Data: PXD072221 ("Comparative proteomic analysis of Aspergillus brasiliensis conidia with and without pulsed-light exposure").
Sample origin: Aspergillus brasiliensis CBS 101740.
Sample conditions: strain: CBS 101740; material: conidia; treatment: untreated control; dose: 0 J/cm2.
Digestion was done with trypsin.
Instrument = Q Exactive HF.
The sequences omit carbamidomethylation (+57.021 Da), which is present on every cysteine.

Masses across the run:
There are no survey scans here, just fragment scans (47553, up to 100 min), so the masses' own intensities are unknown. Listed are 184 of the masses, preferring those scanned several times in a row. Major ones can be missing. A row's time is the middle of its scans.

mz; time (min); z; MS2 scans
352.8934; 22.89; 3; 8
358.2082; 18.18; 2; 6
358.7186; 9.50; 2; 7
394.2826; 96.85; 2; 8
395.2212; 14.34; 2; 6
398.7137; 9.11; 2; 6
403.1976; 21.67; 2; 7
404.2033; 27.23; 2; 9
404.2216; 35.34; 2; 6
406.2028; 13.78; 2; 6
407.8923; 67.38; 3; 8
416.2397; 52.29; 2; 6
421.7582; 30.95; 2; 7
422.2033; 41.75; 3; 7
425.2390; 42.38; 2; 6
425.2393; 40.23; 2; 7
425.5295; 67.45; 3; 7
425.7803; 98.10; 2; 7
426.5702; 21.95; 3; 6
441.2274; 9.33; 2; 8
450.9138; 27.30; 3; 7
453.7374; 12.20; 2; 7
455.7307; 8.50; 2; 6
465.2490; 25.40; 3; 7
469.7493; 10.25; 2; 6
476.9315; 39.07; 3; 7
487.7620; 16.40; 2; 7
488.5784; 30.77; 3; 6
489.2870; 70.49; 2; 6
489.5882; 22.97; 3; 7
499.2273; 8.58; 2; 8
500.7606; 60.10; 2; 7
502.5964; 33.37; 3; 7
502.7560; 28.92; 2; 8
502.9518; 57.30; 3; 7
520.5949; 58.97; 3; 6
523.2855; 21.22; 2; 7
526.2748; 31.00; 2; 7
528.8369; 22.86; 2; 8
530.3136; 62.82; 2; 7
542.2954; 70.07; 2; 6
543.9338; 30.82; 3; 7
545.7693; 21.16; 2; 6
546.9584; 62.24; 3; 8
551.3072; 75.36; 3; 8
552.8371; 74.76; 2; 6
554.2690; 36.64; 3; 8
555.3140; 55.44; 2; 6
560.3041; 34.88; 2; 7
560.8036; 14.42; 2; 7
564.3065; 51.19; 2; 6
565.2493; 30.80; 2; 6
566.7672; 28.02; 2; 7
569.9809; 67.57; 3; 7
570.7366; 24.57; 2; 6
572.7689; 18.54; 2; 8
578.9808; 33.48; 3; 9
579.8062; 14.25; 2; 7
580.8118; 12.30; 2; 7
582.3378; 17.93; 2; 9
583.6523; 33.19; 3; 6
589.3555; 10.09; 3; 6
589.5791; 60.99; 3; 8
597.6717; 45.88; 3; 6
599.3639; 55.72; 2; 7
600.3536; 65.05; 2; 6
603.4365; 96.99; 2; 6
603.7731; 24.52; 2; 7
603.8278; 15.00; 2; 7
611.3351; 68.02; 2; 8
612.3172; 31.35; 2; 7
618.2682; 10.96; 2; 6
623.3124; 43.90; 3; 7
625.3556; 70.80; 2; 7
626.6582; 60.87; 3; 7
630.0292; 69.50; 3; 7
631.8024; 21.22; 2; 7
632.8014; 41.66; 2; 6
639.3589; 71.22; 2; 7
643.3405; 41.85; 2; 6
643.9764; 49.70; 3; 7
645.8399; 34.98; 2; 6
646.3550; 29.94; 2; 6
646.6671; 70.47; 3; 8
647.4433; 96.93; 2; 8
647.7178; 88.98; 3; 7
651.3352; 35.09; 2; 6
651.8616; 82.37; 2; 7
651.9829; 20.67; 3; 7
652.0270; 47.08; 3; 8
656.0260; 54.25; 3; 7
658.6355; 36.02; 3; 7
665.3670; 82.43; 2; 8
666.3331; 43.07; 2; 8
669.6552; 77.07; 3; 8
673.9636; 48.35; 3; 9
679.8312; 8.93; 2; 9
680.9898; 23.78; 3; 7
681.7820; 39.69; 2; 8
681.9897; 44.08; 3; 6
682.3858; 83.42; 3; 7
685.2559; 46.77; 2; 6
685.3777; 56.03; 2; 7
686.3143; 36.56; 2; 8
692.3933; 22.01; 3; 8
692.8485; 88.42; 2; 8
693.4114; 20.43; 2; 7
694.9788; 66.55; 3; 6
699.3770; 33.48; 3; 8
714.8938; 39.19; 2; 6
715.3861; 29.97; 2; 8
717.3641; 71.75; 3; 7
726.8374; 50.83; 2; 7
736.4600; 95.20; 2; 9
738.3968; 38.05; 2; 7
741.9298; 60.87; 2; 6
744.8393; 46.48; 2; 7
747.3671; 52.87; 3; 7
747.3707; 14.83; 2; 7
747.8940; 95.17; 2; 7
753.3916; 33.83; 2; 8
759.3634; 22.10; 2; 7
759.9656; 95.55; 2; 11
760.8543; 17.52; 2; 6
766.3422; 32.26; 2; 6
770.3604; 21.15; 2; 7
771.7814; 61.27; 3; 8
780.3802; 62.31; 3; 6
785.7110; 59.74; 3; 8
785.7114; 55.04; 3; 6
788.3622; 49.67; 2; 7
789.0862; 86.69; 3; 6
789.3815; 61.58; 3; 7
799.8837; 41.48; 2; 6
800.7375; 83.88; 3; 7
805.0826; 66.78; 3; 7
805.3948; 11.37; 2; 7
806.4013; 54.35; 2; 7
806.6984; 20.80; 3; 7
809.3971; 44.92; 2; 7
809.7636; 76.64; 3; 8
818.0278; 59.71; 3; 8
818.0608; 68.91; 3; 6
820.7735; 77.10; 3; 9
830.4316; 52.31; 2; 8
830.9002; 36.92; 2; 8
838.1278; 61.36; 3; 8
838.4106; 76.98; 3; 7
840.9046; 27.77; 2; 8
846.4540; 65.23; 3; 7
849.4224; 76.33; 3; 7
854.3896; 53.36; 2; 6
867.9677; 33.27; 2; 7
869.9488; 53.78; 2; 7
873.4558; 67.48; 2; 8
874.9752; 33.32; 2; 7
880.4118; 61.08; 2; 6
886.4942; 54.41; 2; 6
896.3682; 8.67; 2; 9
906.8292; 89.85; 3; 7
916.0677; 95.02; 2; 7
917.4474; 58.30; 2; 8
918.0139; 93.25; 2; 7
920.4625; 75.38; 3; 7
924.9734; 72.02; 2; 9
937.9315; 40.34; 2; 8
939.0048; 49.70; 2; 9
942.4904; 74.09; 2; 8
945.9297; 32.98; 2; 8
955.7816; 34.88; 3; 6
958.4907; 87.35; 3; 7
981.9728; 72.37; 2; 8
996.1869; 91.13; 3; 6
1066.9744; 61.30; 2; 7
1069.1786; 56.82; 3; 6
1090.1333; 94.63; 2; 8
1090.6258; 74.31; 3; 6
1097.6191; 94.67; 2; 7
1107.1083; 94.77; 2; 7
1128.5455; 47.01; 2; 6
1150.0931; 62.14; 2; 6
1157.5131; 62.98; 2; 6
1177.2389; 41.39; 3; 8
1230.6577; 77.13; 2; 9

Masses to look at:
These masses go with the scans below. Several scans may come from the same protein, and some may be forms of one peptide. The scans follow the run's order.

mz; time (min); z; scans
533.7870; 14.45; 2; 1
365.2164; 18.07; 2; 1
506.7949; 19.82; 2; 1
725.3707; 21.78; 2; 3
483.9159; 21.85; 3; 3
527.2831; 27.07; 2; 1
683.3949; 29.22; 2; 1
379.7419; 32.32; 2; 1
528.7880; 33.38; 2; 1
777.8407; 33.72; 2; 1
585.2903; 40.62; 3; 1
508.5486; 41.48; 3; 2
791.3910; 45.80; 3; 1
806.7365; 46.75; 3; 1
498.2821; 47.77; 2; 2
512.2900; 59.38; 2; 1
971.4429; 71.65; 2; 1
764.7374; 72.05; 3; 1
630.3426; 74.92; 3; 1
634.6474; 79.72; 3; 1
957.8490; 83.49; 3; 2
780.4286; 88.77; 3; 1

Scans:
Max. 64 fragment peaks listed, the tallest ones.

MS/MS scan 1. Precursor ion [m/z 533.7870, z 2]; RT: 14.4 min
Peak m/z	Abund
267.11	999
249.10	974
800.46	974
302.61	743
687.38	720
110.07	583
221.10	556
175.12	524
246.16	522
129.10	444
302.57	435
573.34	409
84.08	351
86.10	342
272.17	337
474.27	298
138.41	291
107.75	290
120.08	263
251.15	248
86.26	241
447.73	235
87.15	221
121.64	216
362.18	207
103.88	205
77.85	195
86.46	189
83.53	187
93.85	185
Leading candidate: EHLNVVEAR, probability 0.99
Protein: D-xylose 1-dehydrogenase (NADP(+), D-xylono-1,5-lactone-forming) (ASPBRDRAFT_31884, A0A1L9UEB3)
Labelled peaks:
- 86.10: imm L/I
- 110.07: imm H
- 175.12: y1
- 246.16: y2
- 249.10: b2-H2O
- 251.15: HL internal
- 267.11: b2
- 362.18: b3-H2O
- 474.27: y4
- 573.34: y5
- 687.38: y6
- 800.46: y7

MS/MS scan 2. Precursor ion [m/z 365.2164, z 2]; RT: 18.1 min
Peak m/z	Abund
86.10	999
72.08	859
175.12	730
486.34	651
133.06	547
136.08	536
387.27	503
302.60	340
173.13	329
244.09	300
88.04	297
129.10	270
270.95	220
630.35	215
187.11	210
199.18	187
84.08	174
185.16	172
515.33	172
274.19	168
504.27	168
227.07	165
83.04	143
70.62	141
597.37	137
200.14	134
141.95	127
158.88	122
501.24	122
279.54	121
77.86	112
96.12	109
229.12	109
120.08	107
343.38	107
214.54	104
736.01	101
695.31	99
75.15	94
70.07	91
Leading candidate: unknown

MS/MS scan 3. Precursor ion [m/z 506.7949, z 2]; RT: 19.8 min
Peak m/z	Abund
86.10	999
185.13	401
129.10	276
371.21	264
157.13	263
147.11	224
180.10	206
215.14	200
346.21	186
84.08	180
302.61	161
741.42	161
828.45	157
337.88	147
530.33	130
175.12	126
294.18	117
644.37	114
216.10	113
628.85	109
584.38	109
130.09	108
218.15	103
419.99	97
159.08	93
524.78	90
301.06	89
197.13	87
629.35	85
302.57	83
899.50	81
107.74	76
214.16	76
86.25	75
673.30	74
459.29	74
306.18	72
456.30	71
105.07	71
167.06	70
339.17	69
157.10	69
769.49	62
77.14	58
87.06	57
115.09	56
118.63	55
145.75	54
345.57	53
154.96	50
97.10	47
Leading candidate: IASPNAIGAAK, probability 0.99
Protein: Mitochondrial F1F0 ATP synthase subunit F (ASPBRDRAFT_50990, A0A1L9V317)
Labelled peaks:
- 84.08: imm K-NH3
- 86.10: imm L/I
- 87.06: imm N
- 129.10: y1-H2O
- 130.09: y1-NH3
- 147.11: y1
- 157.13: a2
- 159.08: AS internal
- 185.13: b2
- 218.15: y2
- 346.21: y4
- 371.21: y8++
- 459.29: y5
- 530.33: y6
- 644.37: y7
- 741.42: y8
- 828.45: y9
- 899.50: y10

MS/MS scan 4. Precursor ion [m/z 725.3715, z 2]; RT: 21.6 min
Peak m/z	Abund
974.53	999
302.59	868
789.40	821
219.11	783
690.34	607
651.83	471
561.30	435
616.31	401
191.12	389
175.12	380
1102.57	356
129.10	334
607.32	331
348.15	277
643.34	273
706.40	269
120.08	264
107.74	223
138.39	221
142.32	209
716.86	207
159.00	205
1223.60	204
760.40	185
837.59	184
Leading candidate: FAEQGKVESAVER, probability 0.99
Protein: 40S ribosomal protein S8 (ASPBRDRAFT_193785, A0A1L9UTP4)
Labelled peaks:
- 120.08: imm F
- 175.12: y1
- 191.12: a2
- 219.11: b2
- 348.15: b3
- 561.30: y5
- 607.32: y11-H2O++
- 616.31: y11++
- 651.83: y12++
- 690.34: y6
- 716.86: p-NH3++
- 760.40: b7
- 789.40: y7
- 974.53: y9
- 1102.57: y10

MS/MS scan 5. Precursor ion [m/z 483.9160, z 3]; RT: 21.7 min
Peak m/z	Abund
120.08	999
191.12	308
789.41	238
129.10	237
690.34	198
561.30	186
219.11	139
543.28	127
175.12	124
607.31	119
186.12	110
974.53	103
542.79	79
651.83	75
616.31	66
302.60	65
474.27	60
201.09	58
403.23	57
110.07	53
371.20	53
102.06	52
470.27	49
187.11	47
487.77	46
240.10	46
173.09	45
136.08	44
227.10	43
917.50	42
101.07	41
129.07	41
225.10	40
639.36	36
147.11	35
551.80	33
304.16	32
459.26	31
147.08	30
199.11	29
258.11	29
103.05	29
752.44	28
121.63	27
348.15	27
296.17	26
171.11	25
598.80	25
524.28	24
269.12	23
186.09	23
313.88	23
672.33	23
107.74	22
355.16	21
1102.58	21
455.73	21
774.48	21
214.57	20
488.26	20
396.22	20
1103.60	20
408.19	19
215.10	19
Same neutral mass as scan 4, in a different charge state and at about the same time. Recurring here: scan 4's y1, y5, y6, y7, y9, y10, y11++ and y12++.
Leading candidate: FAEQGKVESAVER, probability 0.99
Protein: 40S ribosomal protein S8 (ASPBRDRAFT_193785, A0A1L9UTP4)
Labelled peaks:
- 101.07: imm Q
- 102.06: imm E
- 120.08: imm F
- 171.11: AV internal
- 173.09: AE-CO internal
- 175.12: y1
- 186.09: QG internal
- 186.12: GK internal
- 191.12: a2
- 201.09: AE internal
- 219.11: b2
- 240.10: EQ-H2O internal
- 258.11: EQ internal
- 304.16: y2
- 348.15: b3
- 403.23: y3
- 459.26: y8++
- 474.27: y4
- 487.77: y9++
- 542.79: y10-H2O++
- 543.28: y5-H2O
- 551.80: y10++
- 561.30: y5
- 607.31: y11-H2O++
- 616.31: y11++
- 651.83: y12++
- 672.33: y6-H2O
- 690.34: y6
- 789.41: y7
- 917.50: y8
- 974.53: y9
- 1102.58: y10

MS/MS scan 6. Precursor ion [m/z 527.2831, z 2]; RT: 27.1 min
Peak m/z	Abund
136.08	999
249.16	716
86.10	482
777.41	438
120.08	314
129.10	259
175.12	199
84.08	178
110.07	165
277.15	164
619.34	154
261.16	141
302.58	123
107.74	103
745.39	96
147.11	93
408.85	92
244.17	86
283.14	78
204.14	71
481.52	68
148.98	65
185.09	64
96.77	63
Leading candidate: YLSATSGLGGK, probability 0.99
Protein: Transcription elongation factor SPT5 (ASPBRDRAFT_605513, A0A1L9UHM2)
Labelled peaks:
- 84.08: imm K-NH3
- 86.10: imm L/I
- 129.10: y1-H2O
- 136.08: imm Y
- 147.11: y1
- 204.14: y2
- 249.16: a2
- 261.16: y3
- 277.15: b2
- 619.34: y7
- 777.41: y9

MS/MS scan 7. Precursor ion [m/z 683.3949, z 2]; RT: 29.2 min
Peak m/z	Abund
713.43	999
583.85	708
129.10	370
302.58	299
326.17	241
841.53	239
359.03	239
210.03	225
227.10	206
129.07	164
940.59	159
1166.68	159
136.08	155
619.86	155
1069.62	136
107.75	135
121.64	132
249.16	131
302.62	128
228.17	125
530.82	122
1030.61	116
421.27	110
Leading candidate: GAAPEVKPTGIIGR, probability 0.90
Protein: Mitochondrial F1F0 ATP synthase subunit F (ASPBRDRAFT_50990, A0A1L9V317)
Labelled peaks:
- 129.07: b2
- 227.10: PE internal
- 228.17: VK internal
- 326.17: PEV internal
- 421.27: y8++
- 583.85: y11++
- 713.43: y7
- 841.53: y8
- 940.59: y9
- 1069.62: y10
- 1166.68: y11

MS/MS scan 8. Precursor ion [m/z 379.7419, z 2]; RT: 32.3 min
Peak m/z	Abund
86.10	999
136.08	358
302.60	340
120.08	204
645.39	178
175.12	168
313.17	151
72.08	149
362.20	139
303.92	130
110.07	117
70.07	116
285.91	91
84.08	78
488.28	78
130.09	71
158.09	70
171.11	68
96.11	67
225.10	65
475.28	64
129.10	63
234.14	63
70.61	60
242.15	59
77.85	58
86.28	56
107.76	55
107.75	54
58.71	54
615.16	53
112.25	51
Leading candidate: IGLLGASK, probability 0.99
Protein: D-xylose 1-dehydrogenase (NADP(+), D-xylono-1,5-lactone-forming) (ASPBRDRAFT_31884, A0A1L9UEB3)
Labelled peaks:
- 84.08: imm K-NH3
- 86.10: imm L/I
- 129.10: y1-H2O
- 130.09: y1-NH3
- 171.11: b2
- 234.14: y2
- 242.15: LGA internal
- 362.20: y4
- 475.28: y5
- 645.39: y7

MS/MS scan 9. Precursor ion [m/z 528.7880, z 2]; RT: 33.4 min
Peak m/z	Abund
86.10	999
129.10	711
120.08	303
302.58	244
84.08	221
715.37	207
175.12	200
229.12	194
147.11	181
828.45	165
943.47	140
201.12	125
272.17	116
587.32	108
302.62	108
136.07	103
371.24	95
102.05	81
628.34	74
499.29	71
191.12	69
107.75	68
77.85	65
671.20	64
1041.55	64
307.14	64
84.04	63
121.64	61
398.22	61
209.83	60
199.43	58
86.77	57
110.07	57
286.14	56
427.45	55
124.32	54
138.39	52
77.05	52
Leading candidate: IDLSEQPVR, probability 0.99
Protein: Carnitine O-acetyltransferase, mitochondrial (ASPBRDRAFT_47203, A0A1L9U999)
Labelled peaks:
- 84.04: imm E-H2O
- 86.10: imm L/I
- 102.05: imm E
- 175.12: y1
- 201.12: a2
- 229.12: b2
- 371.24: y3
- 499.29: y4
- 628.34: y5
- 715.37: y6
- 828.45: y7
- 943.47: y8

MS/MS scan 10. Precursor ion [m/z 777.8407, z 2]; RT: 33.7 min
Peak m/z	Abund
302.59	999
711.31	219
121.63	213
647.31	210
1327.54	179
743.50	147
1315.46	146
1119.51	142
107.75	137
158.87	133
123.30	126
Leading candidate: QVDDGSLEPEYM[Oxidation]R, probability 0.60; alternatively none of these, probability 0.40
Protein: Carnitine O-acetyltransferase, mitochondrial (ASPBRDRAFT_47203, A0A1L9U999), if the peptide is right
Labelled peaks:
- 647.31: y5-CH4SO
- 711.31: y5
- 1327.54: y11

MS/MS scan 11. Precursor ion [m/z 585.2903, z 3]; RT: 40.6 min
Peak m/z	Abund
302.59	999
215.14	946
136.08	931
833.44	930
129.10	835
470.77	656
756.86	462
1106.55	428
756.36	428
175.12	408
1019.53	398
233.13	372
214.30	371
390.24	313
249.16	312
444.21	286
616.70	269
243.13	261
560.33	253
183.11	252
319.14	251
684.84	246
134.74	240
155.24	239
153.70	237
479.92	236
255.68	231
Leading candidate: LESGNFSWGSEGISRK, probability 0.90
Protein: 40S ribosomal protein S8 (ASPBRDRAFT_193785, A0A1L9UTP4)
Labelled peaks:
- 129.10: y1-H2O
- 215.14: a2
- 243.13: b2
- 390.24: y3
- 756.36: y14++
- 833.44: y8
- 1019.53: y9
- 1106.55: y10

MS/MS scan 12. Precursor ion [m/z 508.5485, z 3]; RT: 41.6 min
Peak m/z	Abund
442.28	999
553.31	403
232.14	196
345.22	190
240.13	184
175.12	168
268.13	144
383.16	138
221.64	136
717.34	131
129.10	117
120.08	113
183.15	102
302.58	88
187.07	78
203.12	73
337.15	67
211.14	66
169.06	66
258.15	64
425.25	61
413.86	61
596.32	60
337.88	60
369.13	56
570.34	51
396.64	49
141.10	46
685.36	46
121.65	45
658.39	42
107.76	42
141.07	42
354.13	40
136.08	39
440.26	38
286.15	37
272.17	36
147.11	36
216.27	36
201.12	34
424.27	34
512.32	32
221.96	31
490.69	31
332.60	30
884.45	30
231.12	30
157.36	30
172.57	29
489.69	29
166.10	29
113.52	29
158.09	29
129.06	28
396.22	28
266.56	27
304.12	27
Leading candidate: no confident match

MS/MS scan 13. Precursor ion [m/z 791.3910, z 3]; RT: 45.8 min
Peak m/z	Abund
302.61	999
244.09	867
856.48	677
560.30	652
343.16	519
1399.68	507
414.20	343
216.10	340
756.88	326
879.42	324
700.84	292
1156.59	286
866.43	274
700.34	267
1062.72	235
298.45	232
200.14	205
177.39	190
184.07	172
Leading candidate: NEVAVEFALGGEGNEPAKPAGSTK, probability 0.90
Protein: FACT complex subunit POB3 (ASPBRDRAFT_175437, A0A1L9UL43)
Labelled peaks:
- 200.14: AK internal
- 216.10: a2
- 244.09: b2
- 343.16: b3
- 414.20: b4
- 560.30: y6
- 700.34: y15++
- 700.84: y15++ M+1
- 756.88: y16++
- 856.48: y9
- 1156.59: y12
- 1399.68: y15

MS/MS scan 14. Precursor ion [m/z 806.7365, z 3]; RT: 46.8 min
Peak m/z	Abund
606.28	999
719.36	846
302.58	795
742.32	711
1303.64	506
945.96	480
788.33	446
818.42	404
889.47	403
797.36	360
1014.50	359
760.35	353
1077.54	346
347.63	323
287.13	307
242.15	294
Leading candidate: AKEEESGVLATPESTAVLGEASSR, probability 0.90
Protein: Histone acetyltransferase type B catalytic subunit (ASPBRDRAFT_406124, A0A1L9UXG9)
Labelled peaks:
- 606.28: y6
- 719.36: y7
- 818.42: y8
- 889.47: y9
- 1014.50: b10
- 1077.54: y11
- 1303.64: y13

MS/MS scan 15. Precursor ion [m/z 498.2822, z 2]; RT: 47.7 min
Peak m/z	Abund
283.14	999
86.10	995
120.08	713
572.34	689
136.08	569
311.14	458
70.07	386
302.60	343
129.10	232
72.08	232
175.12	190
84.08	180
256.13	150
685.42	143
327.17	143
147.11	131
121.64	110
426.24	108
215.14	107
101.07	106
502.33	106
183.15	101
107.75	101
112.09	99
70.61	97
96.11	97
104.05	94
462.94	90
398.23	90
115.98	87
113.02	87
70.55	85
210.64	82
Leading candidate: FYIPGTAVK, probability 0.90
Protein: FACT complex subunit POB3 (ASPBRDRAFT_175437, A0A1L9UL43)
Labelled peaks:
- 70.07: imm P
- 72.08: imm V
- 84.08: imm K-NH3
- 86.10: imm L/I
- 120.08: imm F
- 129.10: y1-H2O
- 136.08: imm Y
- 147.11: y1
- 256.13: PGT internal
- 283.14: a2
- 311.14: b2
- 327.17: PGTA internal
- 426.24: PGTAV internal
- 572.34: y6
- 685.42: y7

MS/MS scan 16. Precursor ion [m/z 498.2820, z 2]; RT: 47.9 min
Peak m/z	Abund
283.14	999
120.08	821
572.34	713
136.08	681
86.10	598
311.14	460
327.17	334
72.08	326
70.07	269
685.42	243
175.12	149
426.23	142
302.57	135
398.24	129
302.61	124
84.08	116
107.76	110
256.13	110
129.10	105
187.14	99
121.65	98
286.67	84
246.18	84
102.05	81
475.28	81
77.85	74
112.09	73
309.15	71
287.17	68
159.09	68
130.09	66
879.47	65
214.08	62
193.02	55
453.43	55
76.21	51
The same precursor as scan 15 and at about the same time. Recurring here: scan 15's b2, y6 and y7.
Leading candidate: FYIPGTAVK, probability 0.98
Protein: FACT complex subunit POB3 (ASPBRDRAFT_175437, A0A1L9UL43)
Labelled peaks:
- 70.07: imm P
- 72.08: imm V
- 84.08: imm K-NH3
- 86.10: imm L/I
- 120.08: imm F
- 129.10: y1-H2O
- 130.09: y1-NH3
- 136.08: imm Y
- 246.18: y2
- 256.13: PGT internal
- 283.14: a2
- 286.67: y6++
- 311.14: b2
- 327.17: PGTA internal
- 426.23: PGTAV internal
- 475.28: y5
- 572.34: y6
- 685.42: y7

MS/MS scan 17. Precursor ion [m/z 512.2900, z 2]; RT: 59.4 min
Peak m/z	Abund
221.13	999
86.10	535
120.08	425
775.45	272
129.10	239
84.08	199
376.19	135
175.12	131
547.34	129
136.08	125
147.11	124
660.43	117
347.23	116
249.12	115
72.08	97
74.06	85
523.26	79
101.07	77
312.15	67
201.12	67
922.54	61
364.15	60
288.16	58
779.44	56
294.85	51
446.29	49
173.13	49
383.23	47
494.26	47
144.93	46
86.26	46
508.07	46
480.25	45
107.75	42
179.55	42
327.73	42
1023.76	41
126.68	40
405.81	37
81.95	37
Leading candidate: TFDITVSLK, probability 0.99
Protein: FACT complex subunit POB3 (ASPBRDRAFT_175437, A0A1L9UL43)
Labelled peaks:
- 72.08: imm V
- 74.06: a1
- 84.08: imm K-NH3
- 86.10: imm L/I
- 120.08: imm F
- 129.10: y1-H2O
- 147.11: y1
- 173.13: TV-CO internal
- 201.12: TV internal
- 221.13: a2
- 249.12: b2
- 288.16: TVS internal
- 347.23: y3
- 364.15: b3
- 446.29: y4
- 547.34: y5
- 660.43: y6
- 775.45: y7

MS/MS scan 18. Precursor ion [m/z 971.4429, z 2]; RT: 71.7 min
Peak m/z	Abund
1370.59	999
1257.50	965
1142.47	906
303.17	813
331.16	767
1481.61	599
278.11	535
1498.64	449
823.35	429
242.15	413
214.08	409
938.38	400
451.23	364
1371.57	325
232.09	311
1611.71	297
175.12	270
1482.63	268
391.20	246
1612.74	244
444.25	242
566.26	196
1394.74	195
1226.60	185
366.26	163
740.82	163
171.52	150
Leading candidate: SSGVIQLDGFDQEDFER, probability 0.99
Protein: FACT complex subunit POB3 (ASPBRDRAFT_175437, A0A1L9UL43)
Labelled peaks:
- 175.12: y1
- 214.08: b3-H2O
- 232.09: b3
- 242.15: IQ internal
- 303.17: a4
- 331.16: b4
- 444.25: b5
- 451.23: y3
- 566.26: y4
- 740.82: y12-H2O++
- 823.35: y6
- 938.38: y7
- 1142.47: y9
- 1257.50: y10
- 1370.59: y11
- 1481.61: y12-NH3
- 1498.64: y12
- 1611.71: y13

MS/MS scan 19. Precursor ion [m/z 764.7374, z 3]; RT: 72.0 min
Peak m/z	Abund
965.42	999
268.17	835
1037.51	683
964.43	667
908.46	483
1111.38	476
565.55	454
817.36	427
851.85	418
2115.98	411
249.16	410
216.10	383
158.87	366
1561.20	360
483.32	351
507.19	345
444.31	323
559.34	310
Leading candidate: IQKLEETVTNVEEGYDALLK, probability 0.90
Protein: Histone acetyltransferase type B catalytic subunit (ASPBRDRAFT_406124, A0A1L9UXG9)
Labelled peaks:
- 444.31: y4
- 483.32: b4
- 559.34: y5
- 908.46: y8
- 1037.51: y9

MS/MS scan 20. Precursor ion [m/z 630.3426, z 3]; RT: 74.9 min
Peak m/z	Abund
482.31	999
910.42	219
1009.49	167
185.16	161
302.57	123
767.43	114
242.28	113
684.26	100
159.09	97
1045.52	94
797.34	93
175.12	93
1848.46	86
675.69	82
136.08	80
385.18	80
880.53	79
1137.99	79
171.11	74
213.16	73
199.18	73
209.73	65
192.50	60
Leading candidate: NDDTHTLIVLGLDPPLR, probability 0.90
Protein: FACT complex subunit POB3 (ASPBRDRAFT_175437, A0A1L9UL43)
Labelled peaks:
- 171.11: LG internal
- 175.12: y1
- 185.16: IV-CO internal
- 213.16: IV internal
- 482.31: y4
- 684.26: b6
- 767.43: y7
- 797.34: b7
- 880.53: y8
- 910.42: b8
- 1009.49: b9

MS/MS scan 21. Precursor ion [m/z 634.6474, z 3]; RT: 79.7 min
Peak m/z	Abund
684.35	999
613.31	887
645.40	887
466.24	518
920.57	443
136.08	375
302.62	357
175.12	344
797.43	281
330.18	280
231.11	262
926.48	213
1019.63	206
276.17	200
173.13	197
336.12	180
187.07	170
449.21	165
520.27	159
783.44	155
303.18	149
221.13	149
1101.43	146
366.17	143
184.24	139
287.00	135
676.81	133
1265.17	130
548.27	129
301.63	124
Leading candidate: VDGYILEGEELAFYQR, probability 0.99
Protein: 40S ribosomal protein S8 (ASPBRDRAFT_193785, A0A1L9UTP4)
Labelled peaks:
- 136.08: imm Y
- 175.12: y1
- 187.07: EG internal
- 303.18: y2
- 336.12: DGY internal
- 449.21: DGYI internal
- 466.24: y3
- 548.27: b5
- 613.31: y4
- 684.35: y5
- 797.43: y6
- 926.48: y7

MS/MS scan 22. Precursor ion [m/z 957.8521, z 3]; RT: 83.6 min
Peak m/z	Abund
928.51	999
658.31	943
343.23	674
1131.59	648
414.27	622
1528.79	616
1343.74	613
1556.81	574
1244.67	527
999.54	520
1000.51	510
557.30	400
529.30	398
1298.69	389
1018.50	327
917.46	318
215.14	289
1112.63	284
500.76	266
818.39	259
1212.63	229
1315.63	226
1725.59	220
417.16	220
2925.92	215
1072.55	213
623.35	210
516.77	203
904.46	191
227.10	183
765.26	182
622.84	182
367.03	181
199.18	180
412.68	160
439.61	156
Leading candidate: TSSTRGDIVTLLVTEGELAGQTIDAPVK, probability 0.90
Protein: Transcription elongation factor SPT5 (ASPBRDRAFT_605513, A0A1L9UHM2)
Labelled peaks:
- 215.14: TL internal
- 343.23: y3
- 414.27: y4
- 417.16: TEGE internal
- 500.76: b10-H2O++
- 529.30: y5
- 557.30: b11-H2O++
- 622.84: b12++
- 818.39: b8
- 917.46: b9
- 928.51: y9
- 999.54: y10
- 1000.51: b10-H2O
- 1018.50: b10
- 1112.63: y11
- 1131.59: b11
- 1244.67: b12
- 1298.69: y13
- 1343.74: b13
- 1528.79: y15
- 1556.81: b15-NH3

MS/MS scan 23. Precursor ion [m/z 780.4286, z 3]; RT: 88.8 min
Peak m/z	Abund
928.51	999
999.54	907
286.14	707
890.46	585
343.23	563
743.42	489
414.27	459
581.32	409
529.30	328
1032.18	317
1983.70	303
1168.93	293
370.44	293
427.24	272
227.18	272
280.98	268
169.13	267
Compared with scan 22, the neutral mass is about 532.27 Da lighter. Shared peaks include scan 22's y3, y4, y5, y9 and y10.
Leading candidate: GDIVTLLVTEGELAGQTIDAPVK, probability 0.90
Protein: Transcription elongation factor SPT5 (ASPBRDRAFT_605513, A0A1L9UHM2)
Labelled peaks:
- 227.18: LL internal
- 286.14: b3
- 343.23: y3
- 414.27: y4
- 427.24: y8-H2O++
- 529.30: y5
- 581.32: b6-H2O
- 743.42: y7
- 928.51: y9
- 999.54: y10

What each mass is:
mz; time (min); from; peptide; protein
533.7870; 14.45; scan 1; EHLNVVEAR; D-xylose 1-dehydrogenase (NADP(+), D-xylono-1,5-lactone-forming) (A0A1L9UEB3)
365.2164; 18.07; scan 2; not assigned; -
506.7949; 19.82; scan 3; IASPNAIGAAK; Mitochondrial F1F0 ATP synthase subunit F (A0A1L9V317)
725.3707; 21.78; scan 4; FAEQGKVESAVER; 40S ribosomal protein S8 (A0A1L9UTP4)
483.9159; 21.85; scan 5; FAEQGKVESAVER; 40S ribosomal protein S8 (A0A1L9UTP4)
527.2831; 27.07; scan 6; YLSATSGLGGK; Transcription elongation factor SPT5 (A0A1L9UHM2)
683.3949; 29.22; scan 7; GAAPEVKPTGIIGR; Mitochondrial F1F0 ATP synthase subunit F (A0A1L9V317)
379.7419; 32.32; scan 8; IGLLGASK; D-xylose 1-dehydrogenase (NADP(+), D-xylono-1,5-lactone-forming) (A0A1L9UEB3)
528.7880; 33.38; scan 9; IDLSEQPVR; Carnitine O-acetyltransferase, mitochondrial (A0A1L9U999)
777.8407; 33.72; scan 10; QVDDGSLEPEYM[Oxidation]R (uncertain); Carnitine O-acetyltransferase, mitochondrial (A0A1L9U999), if the peptide is right
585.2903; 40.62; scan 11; LESGNFSWGSEGISRK; 40S ribosomal protein S8 (A0A1L9UTP4)
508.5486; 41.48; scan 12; not assigned; -
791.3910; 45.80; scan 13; NEVAVEFALGGEGNEPAKPAGSTK; FACT complex subunit POB3 (A0A1L9UL43)
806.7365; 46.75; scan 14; AKEEESGVLATPESTAVLGEASSR; Histone acetyltransferase type B catalytic subunit (A0A1L9UXG9)
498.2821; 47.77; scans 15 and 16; FYIPGTAVK; FACT complex subunit POB3 (A0A1L9UL43)
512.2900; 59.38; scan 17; TFDITVSLK; FACT complex subunit POB3 (A0A1L9UL43)
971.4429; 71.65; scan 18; SSGVIQLDGFDQEDFER; FACT complex subunit POB3 (A0A1L9UL43)
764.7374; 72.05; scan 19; IQKLEETVTNVEEGYDALLK; Histone acetyltransferase type B catalytic subunit (A0A1L9UXG9)
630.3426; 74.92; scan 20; NDDTHTLIVLGLDPPLR; FACT complex subunit POB3 (A0A1L9UL43)
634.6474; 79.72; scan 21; VDGYILEGEELAFYQR; 40S ribosomal protein S8 (A0A1L9UTP4)
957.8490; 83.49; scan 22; TSSTRGDIVTLLVTEGELAGQTIDAPVK; Transcription elongation factor SPT5 (A0A1L9UHM2)
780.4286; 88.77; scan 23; GDIVTLLVTEGELAGQTIDAPVK; Transcription elongation factor SPT5 (A0A1L9UHM2)

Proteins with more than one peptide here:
- Scans 1 and 8: 2 peptides of D-xylose 1-dehydrogenase (NADP(+), D-xylono-1,5-lactone-forming) (ASPBRDRAFT_31884, A0A1L9UEB3). These scans cover residues 30-37 and 224-232 of its 494 residues.
- Scans 3 and 7: 2 peptides of Mitochondrial F1F0 ATP synthase subunit F (ASPBRDRAFT_50990, A0A1L9V317). These scans cover residues 17-27 and 45-58 of its 153 residues.
- Scans 4, 5, 11 and 21: 3 peptides of 40S ribosomal protein S8 (ASPBRDRAFT_193785, A0A1L9UTP4). These scans cover residues 60-75, 148-160 and 181-196 of its 200 residues.
- Scans 6, 22 and 23: 3 peptides of Transcription elongation factor SPT5 (ASPBRDRAFT_605513, A0A1L9UHM2). These scans cover residues 251-261 and 348-375 of its 452 residues.
- Scans 13, 15, 16, 17, 18 and 20: 5 peptides of FACT complex subunit POB3 (ASPBRDRAFT_175437, A0A1L9UL43). These scans cover residues 63-79, 140-163, 181-189, 286-302 and 430-438 of its 573 residues.
- Scans 14 and 19: 2 peptides of Histone acetyltransferase type B catalytic subunit (ASPBRDRAFT_406124, A0A1L9UXG9). These scans cover residues 424-443 and 454-477 of its 505 residues.